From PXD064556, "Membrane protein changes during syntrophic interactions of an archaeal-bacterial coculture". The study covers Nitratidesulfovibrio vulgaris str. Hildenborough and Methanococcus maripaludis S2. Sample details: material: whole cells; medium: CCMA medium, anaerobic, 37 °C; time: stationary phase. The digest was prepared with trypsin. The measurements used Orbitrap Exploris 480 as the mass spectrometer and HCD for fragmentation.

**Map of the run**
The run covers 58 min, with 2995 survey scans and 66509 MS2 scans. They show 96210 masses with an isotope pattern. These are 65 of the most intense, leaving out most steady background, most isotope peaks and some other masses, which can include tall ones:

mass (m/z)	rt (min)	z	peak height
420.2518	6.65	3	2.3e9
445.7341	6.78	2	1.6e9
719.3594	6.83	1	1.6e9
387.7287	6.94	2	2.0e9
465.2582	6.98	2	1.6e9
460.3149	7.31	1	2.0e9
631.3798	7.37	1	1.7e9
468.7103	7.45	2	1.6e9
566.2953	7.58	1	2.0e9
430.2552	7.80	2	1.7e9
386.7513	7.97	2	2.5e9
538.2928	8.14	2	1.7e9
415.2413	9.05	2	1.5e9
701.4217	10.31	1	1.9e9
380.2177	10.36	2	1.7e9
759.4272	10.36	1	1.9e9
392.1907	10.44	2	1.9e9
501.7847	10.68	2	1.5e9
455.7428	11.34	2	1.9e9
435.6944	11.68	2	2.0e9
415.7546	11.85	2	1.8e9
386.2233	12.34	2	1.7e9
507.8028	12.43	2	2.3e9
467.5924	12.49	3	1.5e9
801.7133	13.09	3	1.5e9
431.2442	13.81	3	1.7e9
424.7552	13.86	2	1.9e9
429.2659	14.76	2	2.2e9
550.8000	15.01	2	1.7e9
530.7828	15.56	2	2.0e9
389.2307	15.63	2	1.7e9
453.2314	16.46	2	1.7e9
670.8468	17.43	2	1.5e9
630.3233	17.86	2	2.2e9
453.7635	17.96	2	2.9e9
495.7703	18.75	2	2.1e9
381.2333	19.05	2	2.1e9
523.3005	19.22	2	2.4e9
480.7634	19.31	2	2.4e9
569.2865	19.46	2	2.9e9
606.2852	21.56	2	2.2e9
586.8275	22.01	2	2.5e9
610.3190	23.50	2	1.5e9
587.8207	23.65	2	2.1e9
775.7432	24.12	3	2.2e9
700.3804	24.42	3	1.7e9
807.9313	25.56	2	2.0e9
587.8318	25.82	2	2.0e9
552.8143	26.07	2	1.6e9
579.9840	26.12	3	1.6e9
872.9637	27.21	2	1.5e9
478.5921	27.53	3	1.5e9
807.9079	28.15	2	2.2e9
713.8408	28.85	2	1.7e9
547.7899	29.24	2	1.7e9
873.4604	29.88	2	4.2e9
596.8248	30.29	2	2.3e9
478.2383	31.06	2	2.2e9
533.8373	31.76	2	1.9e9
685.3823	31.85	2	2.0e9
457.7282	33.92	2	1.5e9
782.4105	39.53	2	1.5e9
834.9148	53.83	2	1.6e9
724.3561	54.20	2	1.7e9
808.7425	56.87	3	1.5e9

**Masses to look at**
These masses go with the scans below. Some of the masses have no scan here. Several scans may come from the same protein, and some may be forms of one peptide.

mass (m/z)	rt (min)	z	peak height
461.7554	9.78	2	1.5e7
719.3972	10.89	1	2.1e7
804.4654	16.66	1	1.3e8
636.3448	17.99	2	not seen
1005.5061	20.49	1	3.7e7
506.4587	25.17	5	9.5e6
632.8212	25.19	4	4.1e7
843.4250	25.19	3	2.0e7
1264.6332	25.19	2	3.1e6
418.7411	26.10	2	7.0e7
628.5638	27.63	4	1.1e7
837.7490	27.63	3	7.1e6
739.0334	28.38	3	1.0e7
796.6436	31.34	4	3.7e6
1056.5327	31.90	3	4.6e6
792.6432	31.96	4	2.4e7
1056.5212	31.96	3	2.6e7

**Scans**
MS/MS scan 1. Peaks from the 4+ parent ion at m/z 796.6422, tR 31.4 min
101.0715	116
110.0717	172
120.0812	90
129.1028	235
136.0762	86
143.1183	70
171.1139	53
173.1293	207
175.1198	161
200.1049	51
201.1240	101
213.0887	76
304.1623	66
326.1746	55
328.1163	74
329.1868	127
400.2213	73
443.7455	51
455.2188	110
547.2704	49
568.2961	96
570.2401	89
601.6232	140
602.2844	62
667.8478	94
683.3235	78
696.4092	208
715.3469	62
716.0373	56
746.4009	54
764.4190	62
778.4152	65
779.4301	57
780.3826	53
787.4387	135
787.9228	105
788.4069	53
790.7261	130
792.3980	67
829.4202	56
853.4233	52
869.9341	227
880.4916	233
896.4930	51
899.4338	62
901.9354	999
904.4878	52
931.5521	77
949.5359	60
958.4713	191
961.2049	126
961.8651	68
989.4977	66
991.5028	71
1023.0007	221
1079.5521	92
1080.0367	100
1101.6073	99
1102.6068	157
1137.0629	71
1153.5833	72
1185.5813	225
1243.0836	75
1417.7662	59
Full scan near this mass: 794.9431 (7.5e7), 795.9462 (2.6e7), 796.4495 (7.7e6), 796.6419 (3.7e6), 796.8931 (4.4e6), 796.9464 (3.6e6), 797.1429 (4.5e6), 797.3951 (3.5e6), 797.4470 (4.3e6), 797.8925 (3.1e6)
Call: SIQAEGIDPDIEIPFEAPREDDAKPM[Oxidation]QR
Conf.: 0.99
Source protein: Carboxyl-terminal protease (DVU_2336, Q729L4, Nitratidesulfovibrio vulgaris)
Explained peaks: {"immonium Q": 101.0715, "immonium F": 120.0812, "internal GI-28": 143.1183, "internal GI": 171.1139, "a2": 173.1293, "y1": 175.1198, "internal QA": 200.1049, "b2": 201.1240, "internal DP": 213.0887, "internal IDP": 326.1746, "internal DPD": 328.1163, "b3": 329.1868, "b4": 400.2213, "internal PDIE": 455.2188, "y4": 547.2704, "y15(3+)": 601.6232, "y12(2+)": 715.3469, "y6": 746.4009, "y20(3+)": 790.7261, "parent-17(4+)": 792.3980, "y14(2+)": 853.4233, "y15-64(2+)": 869.9341, "y15(2+)": 901.9354, "y16(2+)": 958.4713, "y17(2+)": 1023.0007, "y18(2+)": 1079.5521, "y19(2+)": 1137.0629, "y20-64(2+)": 1153.5833, "y20(2+)": 1185.5813, "y21(2+)": 1243.0836}

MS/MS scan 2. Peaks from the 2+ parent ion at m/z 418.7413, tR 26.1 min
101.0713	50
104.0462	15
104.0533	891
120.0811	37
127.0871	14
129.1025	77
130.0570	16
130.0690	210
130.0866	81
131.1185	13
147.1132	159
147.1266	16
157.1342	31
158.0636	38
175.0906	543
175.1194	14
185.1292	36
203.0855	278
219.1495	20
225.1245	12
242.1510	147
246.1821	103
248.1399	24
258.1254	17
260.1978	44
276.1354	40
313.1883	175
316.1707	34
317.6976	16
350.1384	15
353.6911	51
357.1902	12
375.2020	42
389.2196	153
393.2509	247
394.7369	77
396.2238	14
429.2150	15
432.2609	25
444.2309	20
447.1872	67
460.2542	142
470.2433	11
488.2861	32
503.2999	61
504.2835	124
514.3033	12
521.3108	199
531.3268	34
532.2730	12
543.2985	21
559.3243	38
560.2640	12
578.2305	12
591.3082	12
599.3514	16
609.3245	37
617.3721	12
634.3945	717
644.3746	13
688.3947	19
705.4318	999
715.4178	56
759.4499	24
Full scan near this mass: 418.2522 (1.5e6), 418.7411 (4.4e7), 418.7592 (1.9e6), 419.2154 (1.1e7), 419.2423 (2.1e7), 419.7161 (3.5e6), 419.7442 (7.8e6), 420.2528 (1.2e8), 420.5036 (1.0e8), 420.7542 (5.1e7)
Call: MALQFVK
Conf.: 0.99
Source protein: Carboxyl-terminal protease (DVU_2336, Q729L4, Nitratidesulfovibrio vulgaris)
Explained peaks: {"immonium Q": 101.0713, "immonium M": 104.0533, "immonium F": 120.0811, "y1-18": 129.1025, "y1-17": 130.0866, "y1": 147.1132, "internal AL-28": 157.1342, "a2": 175.0906, "internal AL": 185.1292, "b2": 203.0855, "internal LQ": 242.1510, "y2": 246.1821, "internal QF-28": 248.1399, "internal QF": 276.1354, "internal ALQ": 313.1883, "b3": 316.1707, "y5(2+)": 317.6976, "internal QFV": 375.2020, "internal LQF": 389.2196, "y3": 393.2509, "b4": 444.2309, "internal ALQF": 460.2542, "internal LQFV": 488.2861, "y4-18": 503.2999, "y4-17": 504.2835, "y4": 521.3108, "y5-17": 617.3721, "y5": 634.3945, "y6": 705.4318}

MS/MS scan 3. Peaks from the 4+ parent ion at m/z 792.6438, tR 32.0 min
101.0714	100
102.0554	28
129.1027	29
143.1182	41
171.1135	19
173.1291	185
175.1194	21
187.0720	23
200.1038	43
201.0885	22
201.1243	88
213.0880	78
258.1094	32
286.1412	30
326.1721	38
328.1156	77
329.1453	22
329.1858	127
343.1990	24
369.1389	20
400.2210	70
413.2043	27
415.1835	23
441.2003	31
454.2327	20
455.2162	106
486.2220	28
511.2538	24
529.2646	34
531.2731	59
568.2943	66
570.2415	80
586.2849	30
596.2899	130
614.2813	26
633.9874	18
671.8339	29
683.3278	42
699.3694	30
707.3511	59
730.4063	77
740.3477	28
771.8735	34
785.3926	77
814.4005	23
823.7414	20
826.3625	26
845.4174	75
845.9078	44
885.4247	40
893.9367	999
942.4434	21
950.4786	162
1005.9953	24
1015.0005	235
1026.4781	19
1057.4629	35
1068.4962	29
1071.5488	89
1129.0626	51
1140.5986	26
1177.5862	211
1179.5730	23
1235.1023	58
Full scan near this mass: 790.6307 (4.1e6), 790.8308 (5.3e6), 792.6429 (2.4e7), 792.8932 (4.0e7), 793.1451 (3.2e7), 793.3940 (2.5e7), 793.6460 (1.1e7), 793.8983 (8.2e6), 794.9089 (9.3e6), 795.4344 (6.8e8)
Compared with scan 1, this peptide measures about 15.99 Da lighter. Shared peaks include that scan's b2, b3, b4 and y1. Shifted by that mass, divided by the ion's charge: scan 1's y4 to 531.2731, y6 to 730.4063, y12(2+) to 707.3511, y15(2+) to 893.9367, y15(3+) to 596.2899.
Call: SIQAEGIDPDIEIPFEAPREDDAKPMQR
Conf.: 0.99
Source protein: Carboxyl-terminal protease (DVU_2336, Q729L4, Nitratidesulfovibrio vulgaris)
Explained peaks: {"immonium Q": 101.0714, "immonium E": 102.0554, "internal GI-28": 143.1182, "internal GI": 171.1135, "a2": 173.1291, "y1": 175.1194, "internal EG": 187.0720, "internal QA": 200.1038, "internal AE": 201.0885, "b2": 201.1243, "internal DP": 213.0880, "internal AEG": 258.1094, "internal GID": 286.1412, "internal IDP": 326.1721, "internal DPD": 328.1156, "internal QAE": 329.1453, "b3": 329.1858, "b4": 400.2210, "internal EGID": 415.1835, "internal IDPD": 441.2003, "internal PDIE": 455.2162, "b5-18": 511.2538, "b5": 529.2646, "y4": 531.2731, "b6": 586.2849, "y15(3+)": 596.2899, "y16(3+)": 633.9874, "y11(2+)": 671.8339, "b7": 699.3694, "y12(2+)": 707.3511, "y6": 730.4063, "y13(2+)": 771.8735, "y20(3+)": 785.3926, "b8": 814.4005, "y21(3+)": 823.7414, "y15-17(2+)": 885.4247, "y15(2+)": 893.9367, "y8-18": 942.4434, "y16(2+)": 950.4786, "y17-18(2+)": 1005.9953, "y17(2+)": 1015.0005, "b10": 1026.4781, "y18(2+)": 1071.5488, "y19(2+)": 1129.0626, "y20(2+)": 1177.5862, "y21(2+)": 1235.1023}

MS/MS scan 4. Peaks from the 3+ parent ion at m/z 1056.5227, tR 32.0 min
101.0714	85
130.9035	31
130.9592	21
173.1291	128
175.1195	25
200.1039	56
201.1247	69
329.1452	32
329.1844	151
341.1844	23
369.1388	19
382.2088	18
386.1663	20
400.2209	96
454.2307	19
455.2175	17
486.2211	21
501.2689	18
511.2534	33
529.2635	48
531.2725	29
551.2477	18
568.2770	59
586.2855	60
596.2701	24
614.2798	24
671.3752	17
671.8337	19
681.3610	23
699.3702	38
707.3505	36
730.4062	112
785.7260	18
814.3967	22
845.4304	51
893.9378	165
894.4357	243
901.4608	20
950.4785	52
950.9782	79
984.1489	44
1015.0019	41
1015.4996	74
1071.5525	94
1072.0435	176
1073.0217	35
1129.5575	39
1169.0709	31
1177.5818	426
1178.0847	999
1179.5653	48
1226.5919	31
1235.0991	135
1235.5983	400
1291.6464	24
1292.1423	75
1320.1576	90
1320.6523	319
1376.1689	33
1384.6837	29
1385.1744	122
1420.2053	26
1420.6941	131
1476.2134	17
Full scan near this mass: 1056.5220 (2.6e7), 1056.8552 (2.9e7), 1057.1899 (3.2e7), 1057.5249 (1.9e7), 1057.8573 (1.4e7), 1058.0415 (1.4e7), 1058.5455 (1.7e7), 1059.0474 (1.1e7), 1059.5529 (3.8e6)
The same neutral mass as scan 3, in a different charge state and at about the same time. Shared peaks include that scan's y11(2+), y12(2+), y15(2+), y16(2+), y17(2+), y18(2+), y20(2+) and y21(2+).
Call: SIQAEGIDPDIEIPFEAPREDDAKPMQR
Conf.: 0.99
Source protein: Carboxyl-terminal protease (DVU_2336, Q729L4, Nitratidesulfovibrio vulgaris)
Explained peaks: {"immonium Q": 101.0714, "a2": 173.1291, "y1": 175.1195, "internal QA": 200.1039, "b2": 201.1247, "internal QAE": 329.1452, "b3": 329.1844, "b4-18": 382.2088, "internal QAEG": 386.1663, "b4": 400.2209, "internal PDIE": 455.2175, "a5": 501.2689, "b5-18": 511.2534, "b5": 529.2635, "y4": 531.2725, "b6-18": 568.2770, "b6": 586.2855, "a7": 671.3752, "y11(2+)": 671.8337, "b7-18": 681.3610, "b7": 699.3702, "y12(2+)": 707.3505, "y6": 730.4062, "b8": 814.3967, "y7": 845.4304, "y15(2+)": 893.9378, "b9-17": 894.4357, "y16(2+)": 950.4785, "y16(2+) 13C": 950.9782, "y17(2+)": 1015.0019, "y17(2+) 13C": 1015.4996, "y18(2+)": 1071.5525, "y20-17(2+)": 1169.0709, "y20(2+)": 1177.5818, "y20(2+) 13C": 1178.0847, "y21-17(2+)": 1226.5919, "y21(2+)": 1235.0991, "y22(2+)": 1291.6464, "y23(2+)": 1320.1576, "y24-17(2+)": 1376.1689, "y24(2+)": 1384.6837, "y25(2+)": 1420.2053}

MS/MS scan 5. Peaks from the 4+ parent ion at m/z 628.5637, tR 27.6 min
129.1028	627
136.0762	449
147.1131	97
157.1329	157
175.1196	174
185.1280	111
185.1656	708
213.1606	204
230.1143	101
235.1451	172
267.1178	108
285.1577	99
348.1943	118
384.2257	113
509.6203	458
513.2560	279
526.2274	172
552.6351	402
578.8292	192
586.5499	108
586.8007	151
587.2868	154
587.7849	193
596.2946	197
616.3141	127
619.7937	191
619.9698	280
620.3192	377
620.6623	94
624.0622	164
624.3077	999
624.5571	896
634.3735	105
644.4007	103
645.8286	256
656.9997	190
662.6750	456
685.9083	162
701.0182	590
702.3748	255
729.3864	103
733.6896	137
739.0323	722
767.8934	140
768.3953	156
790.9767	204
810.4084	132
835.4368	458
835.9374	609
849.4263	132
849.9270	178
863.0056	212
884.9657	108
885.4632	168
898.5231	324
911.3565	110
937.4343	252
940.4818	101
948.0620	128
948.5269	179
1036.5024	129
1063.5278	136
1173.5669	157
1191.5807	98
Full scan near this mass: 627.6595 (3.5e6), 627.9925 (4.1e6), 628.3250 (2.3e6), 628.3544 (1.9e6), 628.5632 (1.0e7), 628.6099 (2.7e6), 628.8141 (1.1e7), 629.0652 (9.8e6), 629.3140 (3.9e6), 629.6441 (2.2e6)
Call: [Gln->pyro-Glu]-QGKNDQSDEVRDLLERDNQLR
Conf.: 0.90
Source protein: Carboxyl-terminal protease (DVU_2336, Q729L4, Nitratidesulfovibrio vulgaris)
Explained peaks: {"y1": 175.1196, "y12(3+)": 509.6203, "b5": 526.2274, "y13(3+)": 552.6351, "y9(2+)": 578.8292, "y19(4+)": 586.5499, "y19(4+) 13C": 586.8007, "parent-18(4+)": 624.0622, "parent-17(4+)": 624.3077, "parent-17(4+) 13C": 624.5571, "y16(3+)": 662.6750, "y17(3+)": 701.0182, "y18(3+)": 739.0323}

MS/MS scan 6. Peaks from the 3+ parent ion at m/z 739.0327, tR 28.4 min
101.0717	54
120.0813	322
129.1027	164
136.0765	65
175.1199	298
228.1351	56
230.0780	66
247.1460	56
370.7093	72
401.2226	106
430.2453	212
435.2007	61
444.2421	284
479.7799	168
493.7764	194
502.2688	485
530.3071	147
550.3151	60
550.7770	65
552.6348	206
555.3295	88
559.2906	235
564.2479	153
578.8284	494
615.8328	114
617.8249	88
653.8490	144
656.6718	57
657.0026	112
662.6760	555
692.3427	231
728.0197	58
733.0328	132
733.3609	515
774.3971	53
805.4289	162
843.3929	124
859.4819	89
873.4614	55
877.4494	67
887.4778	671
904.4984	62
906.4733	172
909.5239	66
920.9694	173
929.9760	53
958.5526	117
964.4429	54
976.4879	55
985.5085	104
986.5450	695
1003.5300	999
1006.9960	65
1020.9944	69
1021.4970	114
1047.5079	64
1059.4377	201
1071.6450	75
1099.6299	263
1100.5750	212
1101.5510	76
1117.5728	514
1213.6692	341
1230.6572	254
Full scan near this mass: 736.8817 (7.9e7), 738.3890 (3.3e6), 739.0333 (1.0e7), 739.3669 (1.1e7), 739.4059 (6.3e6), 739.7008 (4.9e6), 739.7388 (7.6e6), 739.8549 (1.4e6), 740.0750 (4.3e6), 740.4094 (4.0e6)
Against scan 5, the neutral mass is about 296.15 Da lighter. Shared peaks include that scan's y1, y9(2+) and y16(3+). Moved by the same mass: that scan's b5 to 230.0780 (b2 here).
Call: NDQSDEVRDLLERDNQLR
Conf.: 0.90
Source protein: Carboxyl-terminal protease (DVU_2336, Q729L4, Nitratidesulfovibrio vulgaris)
Explained peaks: {"immonium Q": 101.0717, "y1": 175.1199, "b2": 230.0780, "y6(2+)": 401.2226, "y4": 530.3071, "y9(2+)": 578.8284, "y16(3+)": 662.6760, "parent-18(3+)": 733.0328, "parent-17(3+)": 733.3609, "b14(2+)": 843.3929, "y14-17(2+)": 877.4494, "y15-17(2+)": 920.9694, "b16(2+)": 964.4429, "b17(2+)": 1020.9944, "b17(2+) 13C": 1021.4970, "b9": 1059.4377}

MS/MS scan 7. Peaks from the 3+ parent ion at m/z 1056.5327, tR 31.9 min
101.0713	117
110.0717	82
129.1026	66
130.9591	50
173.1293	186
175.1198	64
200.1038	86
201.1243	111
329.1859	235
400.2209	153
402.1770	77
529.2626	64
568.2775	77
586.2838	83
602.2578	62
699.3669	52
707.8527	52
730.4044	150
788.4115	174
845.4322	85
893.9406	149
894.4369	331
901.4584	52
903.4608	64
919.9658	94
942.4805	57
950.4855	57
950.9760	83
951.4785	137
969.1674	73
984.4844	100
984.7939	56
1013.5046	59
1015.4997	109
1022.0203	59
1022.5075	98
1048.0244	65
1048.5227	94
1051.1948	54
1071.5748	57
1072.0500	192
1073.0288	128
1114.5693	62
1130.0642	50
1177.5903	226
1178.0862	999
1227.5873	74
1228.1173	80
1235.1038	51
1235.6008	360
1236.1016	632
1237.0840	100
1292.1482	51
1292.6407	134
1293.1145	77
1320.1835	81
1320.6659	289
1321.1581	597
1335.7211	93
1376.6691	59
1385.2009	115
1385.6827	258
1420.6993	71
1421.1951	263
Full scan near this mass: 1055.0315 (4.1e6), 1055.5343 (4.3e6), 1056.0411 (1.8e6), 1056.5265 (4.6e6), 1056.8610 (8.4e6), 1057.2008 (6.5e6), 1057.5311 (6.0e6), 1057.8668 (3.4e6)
Same precursor as scan 4 and at about the same time. Shared peaks include scan 4's b7, y1, y6, y7, y15(2+), y16(2+), y20(2+) and y21(2+).
Call: SIQAEGIDPDIEIPFEAPREDDAKPMQR
Conf.: 0.90
Source protein: Carboxyl-terminal protease (DVU_2336, Q729L4, Nitratidesulfovibrio vulgaris)
Explained peaks: {"immonium Q": 101.0713, "a2": 173.1293, "y1": 175.1198, "b2": 201.1243, "b3": 329.1859, "b4": 400.2209, "b5": 529.2626, "b6-18": 568.2775, "b6": 586.2838, "b7": 699.3669, "y6": 730.4044, "y7": 845.4322, "y15(2+)": 893.9406, "b9-17": 894.4369, "y16(2+)": 950.4855, "y20(2+)": 1177.5903, "y10-18": 1227.5873, "y21(2+)": 1235.1038}

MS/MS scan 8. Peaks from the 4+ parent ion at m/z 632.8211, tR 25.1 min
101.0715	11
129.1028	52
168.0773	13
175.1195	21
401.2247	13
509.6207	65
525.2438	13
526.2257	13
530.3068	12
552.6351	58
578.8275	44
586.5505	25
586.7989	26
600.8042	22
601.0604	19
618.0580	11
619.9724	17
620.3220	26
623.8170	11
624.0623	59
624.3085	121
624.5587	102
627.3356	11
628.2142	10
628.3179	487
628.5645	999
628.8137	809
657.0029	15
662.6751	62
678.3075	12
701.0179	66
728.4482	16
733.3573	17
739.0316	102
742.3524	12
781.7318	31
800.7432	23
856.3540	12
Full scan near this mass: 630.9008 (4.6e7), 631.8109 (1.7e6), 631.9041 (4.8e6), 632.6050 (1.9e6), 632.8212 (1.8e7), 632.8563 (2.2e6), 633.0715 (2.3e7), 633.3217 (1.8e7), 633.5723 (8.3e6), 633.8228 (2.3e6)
Relative to scan 5, this peptide measures about 17.03 Da heavier. The peaks in common include that scan's y1, y9(2+), y12(3+), y13(3+), y16(3+), y17(3+), y18(3+) and y19(4+).
Call: QGKNDQSDEVRDLLERDNQLR
Conf.: 0.99
Source protein: Carboxyl-terminal protease (DVU_2336, Q729L4, Nitratidesulfovibrio vulgaris)
Explained peaks: {"a1": 101.0715, "b2-18": 168.0773, "y1": 175.1195, "y6(2+)": 401.2247, "y12(3+)": 509.6207, "b5-18": 525.2438, "b5-17": 526.2257, "y4": 530.3068, "y13(3+)": 552.6351, "y9(2+)": 578.8275, "y19(4+)": 586.5505, "y19(4+) 13C": 586.7989, "y20(4+)": 600.8042, "y20(4+) 13C": 601.0604, "y10-18(2+)": 627.3356, "parent-18(4+)": 628.3179, "parent-17(4+)": 628.5645, "parent-17(4+) 13C": 628.8137, "y16(3+)": 662.6751, "y17(3+)": 701.0179, "y18(3+)": 739.0316, "y19(3+)": 781.7318, "y20(3+)": 800.7432, "b8-17": 856.3540}

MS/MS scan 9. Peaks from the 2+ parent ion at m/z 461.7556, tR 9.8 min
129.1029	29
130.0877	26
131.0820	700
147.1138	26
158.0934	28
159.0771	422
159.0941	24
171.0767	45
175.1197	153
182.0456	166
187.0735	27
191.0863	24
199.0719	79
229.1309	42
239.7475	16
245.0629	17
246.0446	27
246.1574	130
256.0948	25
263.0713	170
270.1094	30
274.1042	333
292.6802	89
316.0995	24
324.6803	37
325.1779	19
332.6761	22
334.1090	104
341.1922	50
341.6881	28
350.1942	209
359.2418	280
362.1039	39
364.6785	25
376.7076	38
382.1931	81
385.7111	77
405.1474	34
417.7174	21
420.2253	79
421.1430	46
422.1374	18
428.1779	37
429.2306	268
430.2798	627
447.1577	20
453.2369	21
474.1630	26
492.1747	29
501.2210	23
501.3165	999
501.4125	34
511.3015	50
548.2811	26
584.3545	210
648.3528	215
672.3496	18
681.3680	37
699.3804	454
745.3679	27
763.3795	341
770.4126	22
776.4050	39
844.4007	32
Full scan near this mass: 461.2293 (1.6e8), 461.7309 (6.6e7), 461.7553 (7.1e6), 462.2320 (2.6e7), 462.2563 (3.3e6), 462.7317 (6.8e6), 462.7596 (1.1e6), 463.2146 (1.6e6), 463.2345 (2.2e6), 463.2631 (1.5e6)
Call: no confident match
A peptide near this m/z would explain some peaks: SADM[Oxidation]AALAR, 2+, precursor 461.23. Ions: b2 159.0771, y1 175.1197, y2 246.1574, b3 274.1042, y3 359.2418, y4 430.2798, b5 492.1747, y5 501.3165, y6 648.3528, y7 763.3795

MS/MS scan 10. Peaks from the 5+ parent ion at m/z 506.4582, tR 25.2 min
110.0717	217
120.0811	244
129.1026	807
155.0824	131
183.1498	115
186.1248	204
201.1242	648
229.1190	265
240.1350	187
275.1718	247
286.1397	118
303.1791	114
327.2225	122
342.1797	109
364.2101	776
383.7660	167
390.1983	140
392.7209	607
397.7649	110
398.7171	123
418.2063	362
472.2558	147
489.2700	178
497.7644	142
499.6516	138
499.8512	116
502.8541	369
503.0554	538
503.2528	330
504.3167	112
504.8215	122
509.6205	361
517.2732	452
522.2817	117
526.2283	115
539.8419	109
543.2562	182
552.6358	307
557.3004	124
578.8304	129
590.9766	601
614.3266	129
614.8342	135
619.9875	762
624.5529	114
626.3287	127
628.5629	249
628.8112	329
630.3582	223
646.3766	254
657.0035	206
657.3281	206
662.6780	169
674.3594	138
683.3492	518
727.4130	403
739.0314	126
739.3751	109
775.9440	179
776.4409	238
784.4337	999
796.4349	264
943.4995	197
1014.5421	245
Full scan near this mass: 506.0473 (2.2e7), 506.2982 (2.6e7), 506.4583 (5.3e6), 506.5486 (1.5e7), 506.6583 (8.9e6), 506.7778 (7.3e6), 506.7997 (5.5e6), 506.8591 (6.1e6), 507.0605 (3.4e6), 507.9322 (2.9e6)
Same neutral mass as scan 8, at another charge and at about the same time. The peaks in common include that scan's y9(2+), y12(3+), y13(3+), y16(3+) and y18(3+).
Call: QGKNDQSDEVRDLLERDNQLR
Conf.: 0.90
Source protein: Carboxyl-terminal protease (DVU_2336, Q729L4, Nitratidesulfovibrio vulgaris)
Explained peaks: {"parent-18(5+)": 502.8541, "parent-17(5+)": 503.0554, "parent-17(5+) 13C": 503.2528, "y12(3+)": 509.6205, "y8(2+)": 522.2817, "b5-17": 526.2283, "b5": 543.2562, "y13(3+)": 552.6358, "y9(2+)": 578.8304, "y14(3+)": 590.9766, "y15(3+)": 619.9875, "y16(3+)": 662.6780, "y18(3+)": 739.0314}
Another precursor seems to contribute: DLGPLVDGAR, 2+, precursor 506.78. Ions: b2 229.1190, b3 286.1397, y3 303.1791, y4 418.2063, y5 517.2732, y6 630.3582, y7 727.4130, y8 784.4337

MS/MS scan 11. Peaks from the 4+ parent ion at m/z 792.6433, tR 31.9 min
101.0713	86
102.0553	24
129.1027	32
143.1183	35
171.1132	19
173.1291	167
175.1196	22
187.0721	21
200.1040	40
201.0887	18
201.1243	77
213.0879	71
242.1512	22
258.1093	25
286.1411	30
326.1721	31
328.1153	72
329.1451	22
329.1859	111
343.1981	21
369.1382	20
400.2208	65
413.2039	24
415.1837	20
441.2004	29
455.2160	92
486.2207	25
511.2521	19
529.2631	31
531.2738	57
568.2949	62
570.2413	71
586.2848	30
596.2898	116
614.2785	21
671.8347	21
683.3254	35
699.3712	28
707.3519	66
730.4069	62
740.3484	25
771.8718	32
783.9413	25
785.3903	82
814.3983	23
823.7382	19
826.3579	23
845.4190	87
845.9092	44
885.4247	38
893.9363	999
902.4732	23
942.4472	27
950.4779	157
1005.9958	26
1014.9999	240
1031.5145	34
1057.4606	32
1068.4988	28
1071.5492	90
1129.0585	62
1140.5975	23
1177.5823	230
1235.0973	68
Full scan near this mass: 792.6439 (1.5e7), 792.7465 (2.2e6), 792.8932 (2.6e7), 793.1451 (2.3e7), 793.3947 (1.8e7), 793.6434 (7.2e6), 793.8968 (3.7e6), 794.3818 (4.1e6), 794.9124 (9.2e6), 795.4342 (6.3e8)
The same precursor as scan 3 and at about the same time. Shared peaks include that scan's y16(2+), y17(2+), y18(2+), y19(2+), y20(2+), y20(3+), y21(2+) and y21(3+).
Call: SIQAEGIDPDIEIPFEAPREDDAKPMQR
Conf.: 0.99
Source protein: Carboxyl-terminal protease (DVU_2336, Q729L4, Nitratidesulfovibrio vulgaris)
Explained peaks: {"immonium Q": 101.0713, "immonium E": 102.0553, "internal GI-28": 143.1183, "internal GI": 171.1132, "a2": 173.1291, "y1": 175.1196, "internal EG": 187.0721, "internal QA": 200.1040, "internal AE": 201.0887, "b2": 201.1243, "internal DP": 213.0879, "internal IQ": 242.1512, "internal AEG": 258.1093, "internal GID": 286.1411, "internal IDP": 326.1721, "internal DPD": 328.1153, "internal QAE": 329.1451, "b3": 329.1859, "b4": 400.2208, "internal EGID": 415.1837, "internal IDPD": 441.2004, "internal PDIE": 455.2160, "b5-18": 511.2521, "b5": 529.2631, "y4": 531.2738, "b6": 586.2848, "y15(3+)": 596.2898, "y11(2+)": 671.8347, "b7": 699.3712, "y12(2+)": 707.3519, "y6": 730.4069, "y13(2+)": 771.8718, "y20(3+)": 785.3903, "b8": 814.3983, "y21(3+)": 823.7382, "y15-17(2+)": 885.4247, "y15(2+)": 893.9363, "y8-18": 942.4472, "y16(2+)": 950.4779, "y17-18(2+)": 1005.9958, "y17(2+)": 1014.9999, "b19-17(2+)": 1031.5145, "y18(2+)": 1071.5492, "y19(2+)": 1129.0585, "y20(2+)": 1177.5823, "y21(2+)": 1235.0973}

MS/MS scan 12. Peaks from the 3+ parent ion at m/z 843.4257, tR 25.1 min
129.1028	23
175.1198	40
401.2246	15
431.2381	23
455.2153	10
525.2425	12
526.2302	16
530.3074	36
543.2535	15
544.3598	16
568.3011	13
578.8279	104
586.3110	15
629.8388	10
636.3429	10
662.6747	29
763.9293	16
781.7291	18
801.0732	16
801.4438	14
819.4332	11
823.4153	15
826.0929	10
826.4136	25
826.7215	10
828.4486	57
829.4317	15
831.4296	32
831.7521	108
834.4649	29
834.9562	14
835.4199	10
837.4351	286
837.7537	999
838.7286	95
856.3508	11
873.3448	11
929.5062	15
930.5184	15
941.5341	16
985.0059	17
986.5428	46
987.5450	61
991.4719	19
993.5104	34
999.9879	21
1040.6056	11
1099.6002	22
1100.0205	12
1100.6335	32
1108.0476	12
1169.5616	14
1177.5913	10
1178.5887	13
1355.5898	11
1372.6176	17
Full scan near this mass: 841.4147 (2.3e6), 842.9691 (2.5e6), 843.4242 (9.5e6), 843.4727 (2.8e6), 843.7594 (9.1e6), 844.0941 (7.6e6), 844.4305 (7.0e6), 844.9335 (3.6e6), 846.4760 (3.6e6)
Same neutral mass as scan 8, in a different charge state and at about the same time. Shared peaks include scan 8's y1, y4, y6(2+), y9(2+) and y19(3+).
Call: QGKNDQSDEVRDLLERDNQLR
Conf.: 0.90
Source protein: Carboxyl-terminal protease (DVU_2336, Q729L4, Nitratidesulfovibrio vulgaris)
Explained peaks: {"y1": 175.1198, "y6(2+)": 401.2246, "b5-18": 525.2425, "b5-17": 526.2302, "y4": 530.3074, "b5": 543.2535, "y9(2+)": 578.8279, "y10(2+)": 636.3429, "y12(2+)": 763.9293, "y19(3+)": 781.7291, "y6": 801.4438, "y13(2+)": 828.4486, "parent-17(3+)": 837.7537, "b8-17": 856.3508, "y16-17(2+)": 985.0059, "b17-17(2+)": 991.4719, "y16(2+)": 993.5104, "b17(2+)": 999.9879, "y18(2+)": 1108.0476, "b20(2+)": 1177.5913, "b12-17": 1355.5898, "b12": 1372.6176}

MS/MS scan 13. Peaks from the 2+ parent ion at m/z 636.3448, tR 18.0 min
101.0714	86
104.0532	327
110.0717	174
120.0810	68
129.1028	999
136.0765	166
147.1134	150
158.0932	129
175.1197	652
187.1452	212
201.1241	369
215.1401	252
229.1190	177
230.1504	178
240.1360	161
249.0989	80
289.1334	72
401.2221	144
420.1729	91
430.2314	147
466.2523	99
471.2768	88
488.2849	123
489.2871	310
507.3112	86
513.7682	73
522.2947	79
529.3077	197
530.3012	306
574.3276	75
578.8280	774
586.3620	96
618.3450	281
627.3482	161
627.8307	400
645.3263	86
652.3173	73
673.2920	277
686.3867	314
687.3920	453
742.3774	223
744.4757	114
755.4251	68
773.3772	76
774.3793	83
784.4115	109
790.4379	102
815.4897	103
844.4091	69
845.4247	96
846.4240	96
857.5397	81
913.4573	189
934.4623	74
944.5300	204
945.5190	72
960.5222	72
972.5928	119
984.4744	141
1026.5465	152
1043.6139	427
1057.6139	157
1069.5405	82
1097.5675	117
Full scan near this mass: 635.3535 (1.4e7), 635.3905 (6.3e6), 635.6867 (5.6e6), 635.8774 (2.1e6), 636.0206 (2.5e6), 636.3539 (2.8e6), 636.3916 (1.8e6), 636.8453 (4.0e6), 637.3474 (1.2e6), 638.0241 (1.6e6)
Relative to scan 6, this peptide measures about 943.40 Da lighter. Recurring here: that scan's y1, y4, y6(2+) and y9(2+).
Call: DLLERDNQLR
Conf.: 0.99
Source protein: Carboxyl-terminal protease (DVU_2336, Q729L4, Nitratidesulfovibrio vulgaris)
Explained peaks: {"immonium Q": 101.0714, "y1-17": 158.0932, "y1": 175.1197, "a2": 201.1241, "b2": 229.1190, "y6(2+)": 401.2221, "y8-17(2+)": 513.7682, "y4": 530.3012, "y9(2+)": 578.8280, "b5": 627.3482, "parent-17(2+)": 627.8307, "y5": 645.3263, "b6": 742.3774, "y6-17": 784.4115, "y7-17": 913.4573, "b8": 984.4744, "y8-17": 1026.5465, "b9": 1097.5675}

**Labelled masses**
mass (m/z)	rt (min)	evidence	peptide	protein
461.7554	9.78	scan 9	unknown	-
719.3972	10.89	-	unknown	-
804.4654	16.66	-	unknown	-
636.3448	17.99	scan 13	DLLERDNQLR	Carboxyl-terminal protease (Q729L4)
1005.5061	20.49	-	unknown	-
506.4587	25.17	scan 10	QGKNDQSDEVRDLLERDNQLR	Carboxyl-terminal protease (Q729L4)
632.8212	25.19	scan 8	QGKNDQSDEVRDLLERDNQLR	Carboxyl-terminal protease (Q729L4)
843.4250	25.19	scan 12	QGKNDQSDEVRDLLERDNQLR	Carboxyl-terminal protease (Q729L4)
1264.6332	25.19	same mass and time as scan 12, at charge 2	QGKNDQSDEVRDLLERDNQLR	Carboxyl-terminal protease (Q729L4)
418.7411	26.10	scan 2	MALQFVK	Carboxyl-terminal protease (Q729L4)
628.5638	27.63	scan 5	[Gln->pyro-Glu]-QGKNDQSDEVRDLLERDNQLR	Carboxyl-terminal protease (Q729L4)
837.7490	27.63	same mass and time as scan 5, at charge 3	[Gln->pyro-Glu]-QGKNDQSDEVRDLLERDNQLR	Carboxyl-terminal protease (Q729L4)
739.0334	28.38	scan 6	NDQSDEVRDLLERDNQLR	Carboxyl-terminal protease (Q729L4)
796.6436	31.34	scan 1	SIQAEGIDPDIEIPFEAPREDDAKPM[Oxidation]QR	Carboxyl-terminal protease (Q729L4)
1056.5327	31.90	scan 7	SIQAEGIDPDIEIPFEAPREDDAKPMQR	Carboxyl-terminal protease (Q729L4)
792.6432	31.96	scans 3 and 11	SIQAEGIDPDIEIPFEAPREDDAKPMQR	Carboxyl-terminal protease (Q729L4)
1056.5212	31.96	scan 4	SIQAEGIDPDIEIPFEAPREDDAKPMQR	Carboxyl-terminal protease (Q729L4)

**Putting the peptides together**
- Scans 1, 2, 3, 4, 5, 6, 7, 8, 10, 11, 12 and 13: 5 peptides of Carboxyl-terminal protease (DVU_2336, Q729L4, Nitratidesulfovibrio vulgaris). These scans cover residues 344-371 and 392-419 of its 428 residues.